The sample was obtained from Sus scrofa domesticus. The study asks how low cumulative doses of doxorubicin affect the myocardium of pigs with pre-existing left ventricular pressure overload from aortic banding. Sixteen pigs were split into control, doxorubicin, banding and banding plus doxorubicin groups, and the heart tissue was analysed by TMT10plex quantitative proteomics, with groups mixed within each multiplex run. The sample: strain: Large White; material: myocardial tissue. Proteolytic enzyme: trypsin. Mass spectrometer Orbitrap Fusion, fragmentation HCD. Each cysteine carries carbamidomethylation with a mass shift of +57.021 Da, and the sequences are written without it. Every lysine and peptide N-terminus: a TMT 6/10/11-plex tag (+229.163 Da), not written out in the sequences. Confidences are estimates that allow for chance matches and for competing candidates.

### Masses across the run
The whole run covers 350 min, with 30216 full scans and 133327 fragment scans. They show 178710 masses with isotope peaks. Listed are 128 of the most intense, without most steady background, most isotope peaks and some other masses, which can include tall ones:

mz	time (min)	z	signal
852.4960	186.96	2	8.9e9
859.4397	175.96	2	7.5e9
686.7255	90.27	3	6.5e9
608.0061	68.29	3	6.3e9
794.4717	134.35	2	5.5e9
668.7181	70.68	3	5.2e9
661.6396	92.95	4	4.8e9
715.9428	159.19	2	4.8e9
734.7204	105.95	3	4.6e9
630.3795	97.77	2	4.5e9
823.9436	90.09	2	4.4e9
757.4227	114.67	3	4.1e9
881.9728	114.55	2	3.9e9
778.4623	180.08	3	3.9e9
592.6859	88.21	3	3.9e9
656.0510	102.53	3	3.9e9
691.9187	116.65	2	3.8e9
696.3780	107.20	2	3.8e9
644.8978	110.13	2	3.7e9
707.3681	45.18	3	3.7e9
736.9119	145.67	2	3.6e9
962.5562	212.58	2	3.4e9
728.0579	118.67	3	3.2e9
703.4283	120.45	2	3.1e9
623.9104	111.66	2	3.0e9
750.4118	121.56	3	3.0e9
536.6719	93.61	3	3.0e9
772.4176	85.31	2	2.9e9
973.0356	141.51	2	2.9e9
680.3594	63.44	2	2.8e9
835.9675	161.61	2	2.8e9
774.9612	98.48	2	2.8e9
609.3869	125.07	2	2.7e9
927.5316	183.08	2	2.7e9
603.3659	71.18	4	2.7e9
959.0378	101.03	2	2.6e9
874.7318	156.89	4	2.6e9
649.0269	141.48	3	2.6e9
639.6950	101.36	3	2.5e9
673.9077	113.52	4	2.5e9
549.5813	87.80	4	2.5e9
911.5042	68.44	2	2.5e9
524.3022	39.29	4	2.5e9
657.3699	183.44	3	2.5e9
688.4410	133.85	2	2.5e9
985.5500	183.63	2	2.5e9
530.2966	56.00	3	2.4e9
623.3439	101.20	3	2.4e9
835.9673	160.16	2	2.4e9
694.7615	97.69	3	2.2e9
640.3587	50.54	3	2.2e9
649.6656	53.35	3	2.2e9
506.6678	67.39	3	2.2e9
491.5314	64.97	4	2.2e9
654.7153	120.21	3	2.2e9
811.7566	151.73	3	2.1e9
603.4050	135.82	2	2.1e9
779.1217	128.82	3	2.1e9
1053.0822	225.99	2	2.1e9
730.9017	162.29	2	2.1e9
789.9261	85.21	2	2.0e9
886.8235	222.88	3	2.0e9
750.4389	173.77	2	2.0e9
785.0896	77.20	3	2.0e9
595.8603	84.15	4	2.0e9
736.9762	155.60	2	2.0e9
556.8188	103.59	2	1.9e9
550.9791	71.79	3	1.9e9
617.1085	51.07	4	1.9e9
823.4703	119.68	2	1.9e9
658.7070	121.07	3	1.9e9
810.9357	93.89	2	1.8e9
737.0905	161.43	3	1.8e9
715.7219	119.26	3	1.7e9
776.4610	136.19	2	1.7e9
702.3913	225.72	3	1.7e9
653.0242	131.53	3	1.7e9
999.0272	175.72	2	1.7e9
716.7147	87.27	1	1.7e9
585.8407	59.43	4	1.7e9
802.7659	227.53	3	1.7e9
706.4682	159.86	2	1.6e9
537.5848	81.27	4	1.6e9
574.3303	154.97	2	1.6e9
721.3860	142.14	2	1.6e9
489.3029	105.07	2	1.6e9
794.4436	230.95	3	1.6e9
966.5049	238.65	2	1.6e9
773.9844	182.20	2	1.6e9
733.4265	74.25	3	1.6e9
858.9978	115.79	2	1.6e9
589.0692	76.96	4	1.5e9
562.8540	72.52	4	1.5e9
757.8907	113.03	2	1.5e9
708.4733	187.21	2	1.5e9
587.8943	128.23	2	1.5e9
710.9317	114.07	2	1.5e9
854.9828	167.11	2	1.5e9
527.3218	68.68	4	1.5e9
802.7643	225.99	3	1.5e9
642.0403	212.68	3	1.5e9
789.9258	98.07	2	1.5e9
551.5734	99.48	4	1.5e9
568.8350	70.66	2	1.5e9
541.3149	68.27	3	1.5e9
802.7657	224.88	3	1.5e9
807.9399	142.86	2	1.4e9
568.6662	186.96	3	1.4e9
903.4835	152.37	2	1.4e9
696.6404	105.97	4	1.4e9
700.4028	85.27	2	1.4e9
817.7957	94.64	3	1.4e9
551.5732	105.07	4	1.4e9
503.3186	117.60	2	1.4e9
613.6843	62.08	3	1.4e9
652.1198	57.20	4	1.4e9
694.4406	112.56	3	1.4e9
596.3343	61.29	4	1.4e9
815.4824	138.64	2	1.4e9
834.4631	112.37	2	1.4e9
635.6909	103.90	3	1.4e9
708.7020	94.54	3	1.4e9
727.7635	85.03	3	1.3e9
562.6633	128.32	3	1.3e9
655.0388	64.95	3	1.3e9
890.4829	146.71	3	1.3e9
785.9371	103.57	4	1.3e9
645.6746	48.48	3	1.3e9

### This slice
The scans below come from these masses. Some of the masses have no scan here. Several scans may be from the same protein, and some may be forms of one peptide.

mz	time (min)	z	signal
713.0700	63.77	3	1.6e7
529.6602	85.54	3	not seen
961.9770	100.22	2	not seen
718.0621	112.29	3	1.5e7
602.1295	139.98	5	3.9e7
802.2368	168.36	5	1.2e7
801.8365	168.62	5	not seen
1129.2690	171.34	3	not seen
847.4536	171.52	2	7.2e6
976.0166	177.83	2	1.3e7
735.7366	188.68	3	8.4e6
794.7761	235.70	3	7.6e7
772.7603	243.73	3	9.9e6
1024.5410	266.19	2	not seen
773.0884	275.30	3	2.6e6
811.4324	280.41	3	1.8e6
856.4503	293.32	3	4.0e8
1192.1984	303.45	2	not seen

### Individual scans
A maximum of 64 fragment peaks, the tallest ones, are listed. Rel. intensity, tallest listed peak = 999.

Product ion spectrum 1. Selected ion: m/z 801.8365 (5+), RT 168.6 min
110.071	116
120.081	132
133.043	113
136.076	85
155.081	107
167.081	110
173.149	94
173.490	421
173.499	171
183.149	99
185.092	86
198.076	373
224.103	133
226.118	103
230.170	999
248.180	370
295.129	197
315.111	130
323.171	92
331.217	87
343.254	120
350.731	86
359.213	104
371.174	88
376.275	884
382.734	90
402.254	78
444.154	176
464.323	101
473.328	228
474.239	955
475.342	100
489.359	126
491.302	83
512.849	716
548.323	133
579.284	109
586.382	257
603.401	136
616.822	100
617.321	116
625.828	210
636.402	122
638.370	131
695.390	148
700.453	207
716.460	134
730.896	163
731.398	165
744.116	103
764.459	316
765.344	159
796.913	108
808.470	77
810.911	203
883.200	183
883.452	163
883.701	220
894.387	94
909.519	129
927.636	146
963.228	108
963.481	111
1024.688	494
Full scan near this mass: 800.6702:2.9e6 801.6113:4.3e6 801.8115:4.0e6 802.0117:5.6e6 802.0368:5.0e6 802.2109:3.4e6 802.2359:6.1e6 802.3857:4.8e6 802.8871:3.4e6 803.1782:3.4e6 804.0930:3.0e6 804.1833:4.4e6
Best candidate: VGIHQPQTCPICPGCEVAGPSVFIFPPKPK (prob. 0.90)
Source protein: a variant or close relative of IgG heavy chain (IGHG, L8B0U3)
Interpreted peaks: tag ion (230.170); y(1) (376.275); y(5)++ (512.849); y(5) (1024.688); b(5) (764.459); y(6)++ (586.382); y(2) (473.328); b(9)++ (625.828); b(12)++ (810.911); int PGCE (444.154); b(11)++ M+1 (731.398); b(11)++ (730.896); y(4) (927.636); y(8)++ (716.460); imm(F) (120.081); int CPG (315.111); b(4) (636.402); imm(H) (110.071); b(9)-NH3++ (617.321); imm(C(cam)) (133.043); int AGP (226.118); y(4)++ (464.323); b(9)-H2O++ (616.822); b(5)++ (382.734); int CPI (371.174)

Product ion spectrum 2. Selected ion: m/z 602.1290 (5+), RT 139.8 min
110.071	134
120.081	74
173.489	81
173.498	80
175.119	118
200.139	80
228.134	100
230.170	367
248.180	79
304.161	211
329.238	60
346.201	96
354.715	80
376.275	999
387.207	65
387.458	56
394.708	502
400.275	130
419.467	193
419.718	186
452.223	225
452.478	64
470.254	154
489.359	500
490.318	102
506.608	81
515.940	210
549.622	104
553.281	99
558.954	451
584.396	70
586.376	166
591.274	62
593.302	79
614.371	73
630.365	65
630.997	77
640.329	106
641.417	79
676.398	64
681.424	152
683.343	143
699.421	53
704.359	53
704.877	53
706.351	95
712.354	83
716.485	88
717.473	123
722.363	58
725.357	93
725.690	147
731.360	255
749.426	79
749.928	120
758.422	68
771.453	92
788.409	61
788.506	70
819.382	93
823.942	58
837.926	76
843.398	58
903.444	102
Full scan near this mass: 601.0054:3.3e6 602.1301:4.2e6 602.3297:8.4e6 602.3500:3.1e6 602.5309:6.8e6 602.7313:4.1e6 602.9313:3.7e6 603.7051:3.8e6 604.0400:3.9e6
Best candidate: unknown

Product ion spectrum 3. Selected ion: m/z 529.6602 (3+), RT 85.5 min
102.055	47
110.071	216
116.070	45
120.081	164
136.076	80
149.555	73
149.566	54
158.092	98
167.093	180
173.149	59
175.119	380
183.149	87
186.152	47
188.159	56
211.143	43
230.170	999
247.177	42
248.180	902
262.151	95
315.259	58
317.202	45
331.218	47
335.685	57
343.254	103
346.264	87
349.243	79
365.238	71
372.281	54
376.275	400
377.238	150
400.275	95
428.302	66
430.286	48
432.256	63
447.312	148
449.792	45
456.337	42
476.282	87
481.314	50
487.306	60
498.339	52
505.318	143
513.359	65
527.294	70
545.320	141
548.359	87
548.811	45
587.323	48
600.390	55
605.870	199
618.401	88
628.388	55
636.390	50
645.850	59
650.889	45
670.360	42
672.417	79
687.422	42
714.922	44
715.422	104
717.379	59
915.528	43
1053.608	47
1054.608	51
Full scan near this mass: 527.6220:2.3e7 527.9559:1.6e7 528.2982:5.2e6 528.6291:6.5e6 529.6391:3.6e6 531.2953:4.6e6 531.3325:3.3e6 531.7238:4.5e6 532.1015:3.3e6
Best candidate: FPEEKPLLR (prob. 0.98)
Source protein: NDRG family member 4 (NDRG4, A0A8D1BKN5)
Interpreted peaks: tag ion (230.170); y(1) (175.119); y(8)++ (605.870); imm(F) (120.081); b(1) (377.238); b(5)++ (545.320); y(1)-NH3 (158.092); a(1) (349.243); y(5)++ (428.302); y(4) (498.339); y(4)-NH3 (481.314); imm(E) (102.055)

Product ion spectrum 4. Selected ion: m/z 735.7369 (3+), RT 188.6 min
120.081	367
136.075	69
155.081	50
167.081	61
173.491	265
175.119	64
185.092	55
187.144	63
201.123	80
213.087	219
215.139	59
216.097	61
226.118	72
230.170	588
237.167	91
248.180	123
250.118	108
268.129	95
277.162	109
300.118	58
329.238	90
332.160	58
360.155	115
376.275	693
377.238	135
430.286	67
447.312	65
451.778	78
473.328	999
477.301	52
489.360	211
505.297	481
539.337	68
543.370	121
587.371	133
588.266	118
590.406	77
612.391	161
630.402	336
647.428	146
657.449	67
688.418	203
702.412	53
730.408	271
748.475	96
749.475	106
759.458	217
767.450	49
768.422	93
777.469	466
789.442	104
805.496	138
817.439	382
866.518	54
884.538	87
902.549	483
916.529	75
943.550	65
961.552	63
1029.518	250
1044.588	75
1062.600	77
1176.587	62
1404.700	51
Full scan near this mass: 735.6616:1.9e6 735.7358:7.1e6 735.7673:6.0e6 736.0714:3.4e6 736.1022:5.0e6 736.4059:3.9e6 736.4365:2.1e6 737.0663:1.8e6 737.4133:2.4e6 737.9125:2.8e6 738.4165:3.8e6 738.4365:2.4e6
Best candidate: FQPQSPDFLDITNPK (prob. 0.99)
Source protein: Ubiquitin recognition factor in ER-associated degradation protein 1 (UFD1, A0A8D1CHY6)
Interpreted peaks: y(2) (473.328); y(1) (376.275); tag ion (230.170); b(2) (505.297); b(5) (817.439); imm(F) (120.081); b(4) (730.408); b(7) (1029.518); int PD (213.087); y(4) (688.418); b(1) (377.238); y(3) (587.371); int PDFLD (588.266); int PDF (360.155); a(5) (789.442); y(2)++ (237.167); y(6) (916.529); int QP (226.118); int IT-CO (187.144); b(8) (1176.587); int SP-H2O (167.081); int QS (216.097); int IT (215.139); int SPD (300.118); int SP (185.092); a(4) (702.412); a(2) (477.301); b(10) (1404.700)
Apparently also in the isolation window: VTLSFPSTLQPGTGTLK (3+, m/z 735.77): b(2) (430.286); y(2) (489.360); b(3) (543.370); y(3) (590.406); b(4) (630.402); y(4) (647.428); y(5) (748.475); b(5) (777.469); y(6) (805.496); y(7) (902.549); b(7) (961.552); b(8) (1062.600)

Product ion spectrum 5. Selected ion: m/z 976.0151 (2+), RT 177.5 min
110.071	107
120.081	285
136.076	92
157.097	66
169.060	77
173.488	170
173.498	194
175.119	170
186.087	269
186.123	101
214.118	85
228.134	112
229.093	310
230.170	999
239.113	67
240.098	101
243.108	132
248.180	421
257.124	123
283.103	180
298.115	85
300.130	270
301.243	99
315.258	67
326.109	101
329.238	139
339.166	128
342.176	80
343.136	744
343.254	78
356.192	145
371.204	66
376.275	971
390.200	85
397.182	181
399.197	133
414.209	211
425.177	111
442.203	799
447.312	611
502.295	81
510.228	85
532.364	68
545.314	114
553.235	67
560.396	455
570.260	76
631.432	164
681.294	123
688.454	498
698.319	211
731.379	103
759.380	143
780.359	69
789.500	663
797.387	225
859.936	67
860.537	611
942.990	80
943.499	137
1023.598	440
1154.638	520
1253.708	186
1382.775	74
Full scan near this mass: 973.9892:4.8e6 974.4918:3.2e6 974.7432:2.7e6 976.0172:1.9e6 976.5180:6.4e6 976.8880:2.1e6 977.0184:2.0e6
Best candidate: no reliable match

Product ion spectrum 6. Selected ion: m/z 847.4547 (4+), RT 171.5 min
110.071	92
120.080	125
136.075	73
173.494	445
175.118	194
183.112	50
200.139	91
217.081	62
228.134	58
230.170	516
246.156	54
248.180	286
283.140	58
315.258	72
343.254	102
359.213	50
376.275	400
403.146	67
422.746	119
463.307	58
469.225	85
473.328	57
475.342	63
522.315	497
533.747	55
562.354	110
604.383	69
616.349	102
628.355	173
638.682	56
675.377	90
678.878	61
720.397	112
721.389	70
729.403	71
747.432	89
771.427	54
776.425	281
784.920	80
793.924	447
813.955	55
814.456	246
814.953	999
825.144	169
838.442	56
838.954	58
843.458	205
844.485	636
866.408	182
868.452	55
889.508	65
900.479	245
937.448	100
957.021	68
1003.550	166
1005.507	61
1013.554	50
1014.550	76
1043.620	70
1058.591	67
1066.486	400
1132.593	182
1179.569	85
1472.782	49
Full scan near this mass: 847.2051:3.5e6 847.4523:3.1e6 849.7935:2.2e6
Best candidate: IKNNDPDTTEVNLN(deam)NIENITSQTLAR (prob. 0.50); or IKNNDPDTTEVNLNN(deam)IENITSQTLAR (prob. 0.25); or IKNNDPDTTEVNLNNIENITSQTLAR at M+1 (prob. 0.15)
Source protein: Leiomodin-2 (A0A8D1MN60)
Interpreted peaks (first sequence): tag ion (230.170); b(5)++ (522.315); b(10)++ (793.924); y(7) (776.425); b(12)++ (900.479); b(11)++ (843.458); y(1) (175.118); y(10) (1132.593); b(7)++ (628.355); y(9) (1003.550); b(9)-H2O++ (720.397); b(1) (343.254); y(6) (675.377); b(10)-H2O++ (784.920); a(1) (315.258); b(9)++ (729.403); b(5) (1043.620); b(13)++ (957.021); y(8) (889.508); b(8)++ (678.878); y(2) (246.156)

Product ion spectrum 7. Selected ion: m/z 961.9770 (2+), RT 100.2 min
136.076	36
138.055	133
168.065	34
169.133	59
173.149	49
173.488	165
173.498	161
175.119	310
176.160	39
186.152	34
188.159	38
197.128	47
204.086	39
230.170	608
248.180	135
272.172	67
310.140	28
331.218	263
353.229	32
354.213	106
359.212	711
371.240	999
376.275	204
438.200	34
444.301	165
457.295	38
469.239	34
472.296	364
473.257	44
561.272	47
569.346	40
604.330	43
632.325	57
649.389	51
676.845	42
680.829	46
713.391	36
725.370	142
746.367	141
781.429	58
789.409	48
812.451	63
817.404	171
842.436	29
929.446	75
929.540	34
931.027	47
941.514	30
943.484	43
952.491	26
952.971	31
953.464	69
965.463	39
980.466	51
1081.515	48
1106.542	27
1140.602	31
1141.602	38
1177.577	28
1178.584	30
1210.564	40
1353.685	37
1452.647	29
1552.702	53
Best candidate: EICNAYTELNDPVR (prob. 0.99)
Source protein: Lysine--tRNA ligase (KARS1, A0A8D2C300)
Interpreted peaks: y(3) (371.240); b(1) (359.212); tag ion (230.170); b(2) (472.296); y(1) (175.119); a(1) (331.218); b(5) (817.404); a(2) (444.301); b(4) (746.367); y(3)-NH3 (354.213); precursor-NH3++ (953.464); int PV-CO (169.133); b(3) (632.325); b(11) (1552.702); b(6) (980.466); b(7) (1081.515); a(5) (789.409); int PV (197.128); y(8) (943.484); a(3) (604.330); b(8) (1210.564); y(6) (713.391); imm(Y) (136.076); y(4)-NH3 (469.239); y(3)-H2O (353.229); precursor-H2O++ (952.971); y(10) M+1 (1178.584); y(7) (842.436); y(10) (1177.577); y(9) (1106.542)
Apparently also in the isolation window: ELPPDQAQYCIK (2+, m/z 960.52): y(1) (376.275); b(3) (569.346); y(3) (649.389); b(5) (781.429); y(4) (812.451)

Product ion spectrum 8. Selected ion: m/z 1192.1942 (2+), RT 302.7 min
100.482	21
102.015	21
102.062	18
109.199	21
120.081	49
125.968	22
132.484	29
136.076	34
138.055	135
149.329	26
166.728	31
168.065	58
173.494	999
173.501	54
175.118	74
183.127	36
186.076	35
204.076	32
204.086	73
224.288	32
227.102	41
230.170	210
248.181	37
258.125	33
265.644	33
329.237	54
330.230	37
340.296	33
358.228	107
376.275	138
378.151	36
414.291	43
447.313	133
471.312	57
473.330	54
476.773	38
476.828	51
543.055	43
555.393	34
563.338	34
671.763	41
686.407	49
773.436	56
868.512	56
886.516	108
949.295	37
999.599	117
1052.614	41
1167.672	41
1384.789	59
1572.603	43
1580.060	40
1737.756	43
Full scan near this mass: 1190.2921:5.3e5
Best candidate: QLSQSLLPAIVELAEDAK (prob. 0.99)
Source protein: Serine/threonine-protein phosphatase 2A 65 kDa regulatory subunit A alpha isoform (PPP2R1A, P54612) (or a close relative)
Interpreted peaks: tag ion (230.170); y(1) (376.275); y(2) (447.313); b(7) (999.599); b(6) (886.516); b(1) (358.228); y(11) (1384.789); b(2) (471.312); b(6)-H2O (868.512); b(5) (773.436); b(4) (686.407); a(1) (330.230)

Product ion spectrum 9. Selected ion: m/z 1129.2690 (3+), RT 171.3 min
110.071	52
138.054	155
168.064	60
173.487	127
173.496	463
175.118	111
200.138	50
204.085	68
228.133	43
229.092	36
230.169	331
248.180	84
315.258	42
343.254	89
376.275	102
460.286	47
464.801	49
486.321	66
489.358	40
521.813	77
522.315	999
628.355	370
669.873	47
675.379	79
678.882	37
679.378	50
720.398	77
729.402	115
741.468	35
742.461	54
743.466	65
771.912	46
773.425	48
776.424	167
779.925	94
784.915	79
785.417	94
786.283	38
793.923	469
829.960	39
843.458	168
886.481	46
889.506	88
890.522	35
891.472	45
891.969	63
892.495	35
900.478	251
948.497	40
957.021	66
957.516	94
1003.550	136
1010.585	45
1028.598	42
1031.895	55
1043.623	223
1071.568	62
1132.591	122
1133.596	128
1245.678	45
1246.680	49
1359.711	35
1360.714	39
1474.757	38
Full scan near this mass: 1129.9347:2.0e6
Best candidate: IKNNDPDTTEVNLNNIENITSQTLAR (prob. 0.99)
Source protein: Leiomodin-2 (A0A8D1MN60)
Interpreted peaks: b(5)++ (522.315); b(10)++ (793.923); b(7)++ (628.355); tag ion (230.169); b(12)++ (900.478); b(5) (1043.623); b(11)++ (843.458); y(7) (776.424); y(9) (1003.550); y(10) M+1 (1133.596); y(10) (1132.591); b(9)++ (729.402); y(1) (175.118); b(13)++ M+1 (957.516); b(10)-NH3++ (785.417); b(1) (343.254); y(8) (889.506); y(6) (675.379); b(10)-H2O++ (784.915); b(9)-H2O++ (720.398); b(13)++ (957.021); b(12)-NH3++ (891.969); b(8)++ M+1 (679.378); int NL-CO (200.138); y(11) M+1 (1246.680); b(4)++ (464.801); y(4) (460.286); b(8)-H2O++ (669.873); y(11) (1245.678); b(12)-H2O++ (891.472); int NL (228.133); a(1) (315.258); y(12) M+1 (1360.714); b(8)++ (678.882); int NN (229.092); y(12) (1359.711)

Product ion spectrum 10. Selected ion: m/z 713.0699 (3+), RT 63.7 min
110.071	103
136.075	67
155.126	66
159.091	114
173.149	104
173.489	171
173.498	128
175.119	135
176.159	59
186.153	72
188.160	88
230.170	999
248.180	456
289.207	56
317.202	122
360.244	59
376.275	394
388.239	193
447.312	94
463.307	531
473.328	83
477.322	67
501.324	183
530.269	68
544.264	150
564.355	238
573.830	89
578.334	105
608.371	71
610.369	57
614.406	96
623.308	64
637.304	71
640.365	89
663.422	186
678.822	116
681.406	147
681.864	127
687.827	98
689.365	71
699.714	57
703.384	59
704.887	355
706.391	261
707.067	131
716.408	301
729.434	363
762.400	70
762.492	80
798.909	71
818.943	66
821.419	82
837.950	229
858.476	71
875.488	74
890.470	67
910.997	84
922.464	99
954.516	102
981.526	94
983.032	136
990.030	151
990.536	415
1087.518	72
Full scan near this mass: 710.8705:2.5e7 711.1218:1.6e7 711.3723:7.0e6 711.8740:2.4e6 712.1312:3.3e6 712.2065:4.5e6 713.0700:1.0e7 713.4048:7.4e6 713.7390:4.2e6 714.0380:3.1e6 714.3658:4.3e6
Best candidate: SALLDEKTDQDSK (prob. 0.99)
Source protein: Glutaredoxin-related protein 5, mitochondrial (GLRX5, A0A4X1SD79)
Interpreted peaks: tag ion (230.170); y(2) (463.307); y(1) (376.275); b(5) (729.434); y(8)++ (704.887); b(9)++ (716.408); y(4) (706.391); b(11)++ (837.950); b(2) (388.239); b(3) (501.324); precursor-H2O+++ (707.067); b(1) (317.202); y(3) (578.334); y(6) (922.464); b(4) (614.406); y(7)++ (640.365); y(12)++ (910.997); a(3) (473.328); y(5) (821.419); y(11)++ (875.488); y(4)-NH3 (689.365); b(6) (858.476); b(7)++ (608.371); y(9)++ (762.400); y(10)++ (818.943); a(2) (360.244); int DEKT (703.384); a(1) (289.207)

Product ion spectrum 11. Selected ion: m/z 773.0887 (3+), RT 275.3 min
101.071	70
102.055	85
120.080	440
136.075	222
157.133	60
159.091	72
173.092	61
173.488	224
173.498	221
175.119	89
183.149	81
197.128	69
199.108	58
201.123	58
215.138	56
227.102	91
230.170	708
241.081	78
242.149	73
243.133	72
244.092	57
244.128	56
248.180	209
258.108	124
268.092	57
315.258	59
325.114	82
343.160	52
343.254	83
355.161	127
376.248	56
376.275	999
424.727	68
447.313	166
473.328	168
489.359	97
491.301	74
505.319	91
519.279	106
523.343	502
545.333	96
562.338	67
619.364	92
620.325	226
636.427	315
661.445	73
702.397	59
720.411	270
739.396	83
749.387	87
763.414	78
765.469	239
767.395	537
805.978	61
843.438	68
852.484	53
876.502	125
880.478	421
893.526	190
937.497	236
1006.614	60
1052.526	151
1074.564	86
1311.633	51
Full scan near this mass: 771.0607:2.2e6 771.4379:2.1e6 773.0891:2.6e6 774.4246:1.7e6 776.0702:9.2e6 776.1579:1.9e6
Best candidate: MSATFIGN(deam)STAIQELFK (prob. 0.99)
Source protein: Tubulin beta chain (P02554)
Interpreted peaks: y(1) (376.275); tag ion (230.170); b(5) (767.395); y(2) (523.343); imm(F) (120.080); b(6) (880.478); y(3) (636.427); y(4) (765.469); b(7) (937.497); b(4) (620.325); y(5) (893.526); b(8) (1052.526); y(5)-NH3 (876.502); int QE (258.108); b(3) (519.279); b(5)-H2O (749.387); imm(E) (102.055); a(5) (739.396); int IQ (242.149); int EL (243.133); imm(Q) (101.071); int AT (173.092); y(6) (1006.614); int EL-CO (215.138); a(6) (852.484); b(11) (1311.633)

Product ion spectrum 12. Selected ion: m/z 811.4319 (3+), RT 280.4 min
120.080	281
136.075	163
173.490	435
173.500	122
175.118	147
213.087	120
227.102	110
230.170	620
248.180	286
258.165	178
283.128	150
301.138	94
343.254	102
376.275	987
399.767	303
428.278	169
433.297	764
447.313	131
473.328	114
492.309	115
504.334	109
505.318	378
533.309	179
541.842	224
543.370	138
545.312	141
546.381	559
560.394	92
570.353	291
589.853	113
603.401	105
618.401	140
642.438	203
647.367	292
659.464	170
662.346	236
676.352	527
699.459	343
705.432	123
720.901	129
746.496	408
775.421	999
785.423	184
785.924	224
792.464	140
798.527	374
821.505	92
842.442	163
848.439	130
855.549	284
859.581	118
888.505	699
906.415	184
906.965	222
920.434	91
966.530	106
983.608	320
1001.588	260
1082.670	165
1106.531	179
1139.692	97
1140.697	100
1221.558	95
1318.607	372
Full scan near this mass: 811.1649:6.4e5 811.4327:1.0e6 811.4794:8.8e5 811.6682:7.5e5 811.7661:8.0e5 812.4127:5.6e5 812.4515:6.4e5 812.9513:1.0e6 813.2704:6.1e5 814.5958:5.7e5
Best candidate: DLSMVILLPDSIEDESTGLR (prob. 0.98)
Source protein: Leukocyte elastase inhibitor (SERPINB1, P80229)
Interpreted peaks: b(5) (775.421); b(6) (888.505); tag ion (230.170); b(4) (676.352); y(12) (1318.607); b(7) (1001.588); y(6) (662.346); y(8) (906.415); y(10) (1106.531); y(5) (533.309); y(1) (175.118); b(3) (545.312); y(11) (1221.558)

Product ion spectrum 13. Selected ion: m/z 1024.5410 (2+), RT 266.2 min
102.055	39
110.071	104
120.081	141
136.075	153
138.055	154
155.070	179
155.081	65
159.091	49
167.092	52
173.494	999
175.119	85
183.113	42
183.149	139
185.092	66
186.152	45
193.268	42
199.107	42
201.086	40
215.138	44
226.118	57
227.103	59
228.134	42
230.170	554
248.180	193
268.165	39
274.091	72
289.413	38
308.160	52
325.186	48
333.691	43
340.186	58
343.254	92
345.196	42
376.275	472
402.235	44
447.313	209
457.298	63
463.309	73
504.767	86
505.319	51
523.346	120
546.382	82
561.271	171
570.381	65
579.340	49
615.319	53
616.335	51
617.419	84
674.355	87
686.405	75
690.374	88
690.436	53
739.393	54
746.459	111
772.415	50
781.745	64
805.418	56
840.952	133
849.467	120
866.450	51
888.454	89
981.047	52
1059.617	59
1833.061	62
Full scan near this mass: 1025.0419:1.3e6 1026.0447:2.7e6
Best candidate: none found

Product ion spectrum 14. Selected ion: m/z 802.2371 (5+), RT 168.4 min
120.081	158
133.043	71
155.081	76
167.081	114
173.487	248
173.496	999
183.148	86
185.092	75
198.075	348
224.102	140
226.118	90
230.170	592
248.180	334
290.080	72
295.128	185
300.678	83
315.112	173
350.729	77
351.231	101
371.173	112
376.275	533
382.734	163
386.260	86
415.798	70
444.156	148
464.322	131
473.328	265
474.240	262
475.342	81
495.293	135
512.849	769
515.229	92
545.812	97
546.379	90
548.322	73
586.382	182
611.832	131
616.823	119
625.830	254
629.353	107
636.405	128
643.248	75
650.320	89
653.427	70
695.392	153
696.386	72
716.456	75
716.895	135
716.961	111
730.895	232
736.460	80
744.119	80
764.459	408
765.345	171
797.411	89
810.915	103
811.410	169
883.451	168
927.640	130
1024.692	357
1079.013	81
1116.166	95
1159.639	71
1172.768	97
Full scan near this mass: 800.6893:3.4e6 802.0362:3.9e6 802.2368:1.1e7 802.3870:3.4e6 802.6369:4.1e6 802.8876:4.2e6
Best candidate: VGIHQPQTCPICPGCEVAGPSVFIFPPKPK at M+2 (prob. 0.99)
Source protein: a variant or close relative of IgG heavy chain (IGHG, L8B0U3)
Interpreted peaks: y(5)++ (512.849); tag ion (230.170); y(1) (376.275); b(5) (764.459); y(5) (1024.692); y(2) (473.328); b(9)++ (625.830); b(11)++ (730.895); y(6)++ (586.382); int CPG (315.112); b(12)++ M+1 (811.410); b(5)++ (382.734); imm(F) (120.081); int PGCE (444.156); b(7)++ (495.293); y(4)++ (464.322); y(4) (927.640); b(4) (636.405); b(9)-H2O++ (616.823); int CPI (371.173); y(8)++ M+1 (716.961); b(12)++ (810.915); b(8)++ (545.812); int AGP (226.118); b(2) (386.260); y(8)++ (716.456); imm(C(cam)) (133.043); y(3)++ (415.798)

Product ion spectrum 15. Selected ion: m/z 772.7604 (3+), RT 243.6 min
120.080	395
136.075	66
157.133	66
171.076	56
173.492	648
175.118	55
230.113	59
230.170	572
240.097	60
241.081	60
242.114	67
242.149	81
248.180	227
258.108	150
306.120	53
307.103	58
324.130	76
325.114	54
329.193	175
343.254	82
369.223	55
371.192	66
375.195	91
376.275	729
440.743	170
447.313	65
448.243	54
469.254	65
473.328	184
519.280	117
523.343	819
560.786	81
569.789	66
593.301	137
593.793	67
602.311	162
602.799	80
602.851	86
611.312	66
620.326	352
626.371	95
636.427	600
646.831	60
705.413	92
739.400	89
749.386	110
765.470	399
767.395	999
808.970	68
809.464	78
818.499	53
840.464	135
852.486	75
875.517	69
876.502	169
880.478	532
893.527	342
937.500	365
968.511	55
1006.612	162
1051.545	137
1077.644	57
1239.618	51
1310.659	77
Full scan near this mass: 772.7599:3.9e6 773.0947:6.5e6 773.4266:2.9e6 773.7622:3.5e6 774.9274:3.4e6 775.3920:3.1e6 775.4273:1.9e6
Compared with scan 11, this peptide measures about 0.98 Da lighter. Shared peaks include scan 11's b(6), b(7), y(1), y(2), y(3), y(4), y(5) and y(6). Moved by the same mass: that scan's b(8) to 1051.545, b(11) to 1310.659.
Best candidate: MSATFIGNSTAIQELFK (prob. 0.80); or M(ox)AATFIGNSTAIQELFK (prob. 0.15)
Source protein: Tubulin beta chain (P02554), if the peptide is right
Interpreted peaks (first sequence): b(5) (767.395); y(2) (523.343); y(1) (376.275); y(3) (636.427); tag ion (230.170); b(6) (880.478); y(4) (765.470); imm(F) (120.080); b(7) (937.500); b(4) (620.326); y(5) (893.527); y(5)-NH3 (876.502); y(6) (1006.612); b(4)-H2O (602.311); int QE (258.108); b(8) (1051.545); y(13)-NH3++ (840.464); b(3) (519.280); b(5)-H2O (749.386); a(5) (739.400); int IQ (242.149); b(11) (1310.659); a(6) (852.486); y(5)-H2O (875.517); int IQE (371.192); int QE-H2O (240.097); int QE-CO (230.113); y(7) (1077.644); b(2) (448.243); b(10) (1239.618)

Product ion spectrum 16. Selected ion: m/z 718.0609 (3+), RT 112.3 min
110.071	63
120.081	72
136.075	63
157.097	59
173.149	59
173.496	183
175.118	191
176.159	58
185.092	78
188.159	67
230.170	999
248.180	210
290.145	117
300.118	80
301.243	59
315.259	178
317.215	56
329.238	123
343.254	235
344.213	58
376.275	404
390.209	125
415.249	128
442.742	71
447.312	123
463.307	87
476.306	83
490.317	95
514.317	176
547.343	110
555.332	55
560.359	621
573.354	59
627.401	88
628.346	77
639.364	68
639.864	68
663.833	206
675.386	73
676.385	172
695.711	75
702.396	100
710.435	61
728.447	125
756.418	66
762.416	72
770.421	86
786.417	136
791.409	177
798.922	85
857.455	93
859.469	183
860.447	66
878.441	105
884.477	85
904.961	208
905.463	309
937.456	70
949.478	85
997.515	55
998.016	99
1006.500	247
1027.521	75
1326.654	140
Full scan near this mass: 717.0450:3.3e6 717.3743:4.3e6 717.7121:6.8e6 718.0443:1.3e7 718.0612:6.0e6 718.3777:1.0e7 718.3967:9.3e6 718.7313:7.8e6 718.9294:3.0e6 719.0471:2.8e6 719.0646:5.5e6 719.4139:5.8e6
Best candidate: LPDTNLFETEETRK at M+1 (prob. 0.50)
Source protein: Lysine--tRNA ligase (KARS1, A0A8D2C300), if the peptide is right
Interpreted peaks: tag ion (230.170); y(1) (376.275); y(13)++ M+1 (905.463); b(1) (343.254); y(13)++ (904.961); a(1) (315.259); b(5) (770.421); y(11)++ (798.922); imm(F) (120.081); y(3)++ (317.215); b(3) (555.332)

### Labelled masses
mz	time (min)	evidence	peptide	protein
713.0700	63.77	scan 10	SALLDEKTDQDSK	GLRX5
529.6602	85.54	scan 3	FPEEKPLLR	NDRG4
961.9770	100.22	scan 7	EICNAYTELNDPVR	KARS1
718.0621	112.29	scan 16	LPDTNLFETEETRK at M+1 (only a guess)	KARS1, if the peptide is right
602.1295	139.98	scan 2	not assigned	-
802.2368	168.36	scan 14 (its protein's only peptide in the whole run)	VGIHQPQTCPICPGCEVAGPSVFIFPPKPK at M+2	a variant or close relative of IGHG (rests on one peptide)
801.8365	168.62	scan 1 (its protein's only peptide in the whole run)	VGIHQPQTCPICPGCEVAGPSVFIFPPKPK	a variant or close relative of IGHG (rests on one peptide)
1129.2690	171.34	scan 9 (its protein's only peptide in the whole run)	IKNNDPDTTEVNLNNIENITSQTLAR	Leiomodin-2 (A0A8D1MN60) (rests on one peptide)
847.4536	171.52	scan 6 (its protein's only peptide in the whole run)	IKNNDPDTTEVNLN(deam)NIENITSQTLAR (uncertain)	Leiomodin-2 (A0A8D1MN60) (rests on one peptide)
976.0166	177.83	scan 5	not assigned	-
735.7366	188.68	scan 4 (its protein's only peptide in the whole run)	FQPQSPDFLDITNPK	UFD1 (rests on one peptide)
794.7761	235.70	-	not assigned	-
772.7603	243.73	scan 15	MSATFIGNSTAIQELFK (uncertain)	Tubulin beta chain (P02554), if the peptide is right
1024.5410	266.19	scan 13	not assigned	-
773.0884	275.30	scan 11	MSATFIGN(deam)STAIQELFK	Tubulin beta chain (P02554)
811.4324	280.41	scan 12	DLSMVILLPDSIEDESTGLR	SERPINB1
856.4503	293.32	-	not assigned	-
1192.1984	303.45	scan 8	QLSQSLLPAIVELAEDAK	PPP2R1A (or a close relative)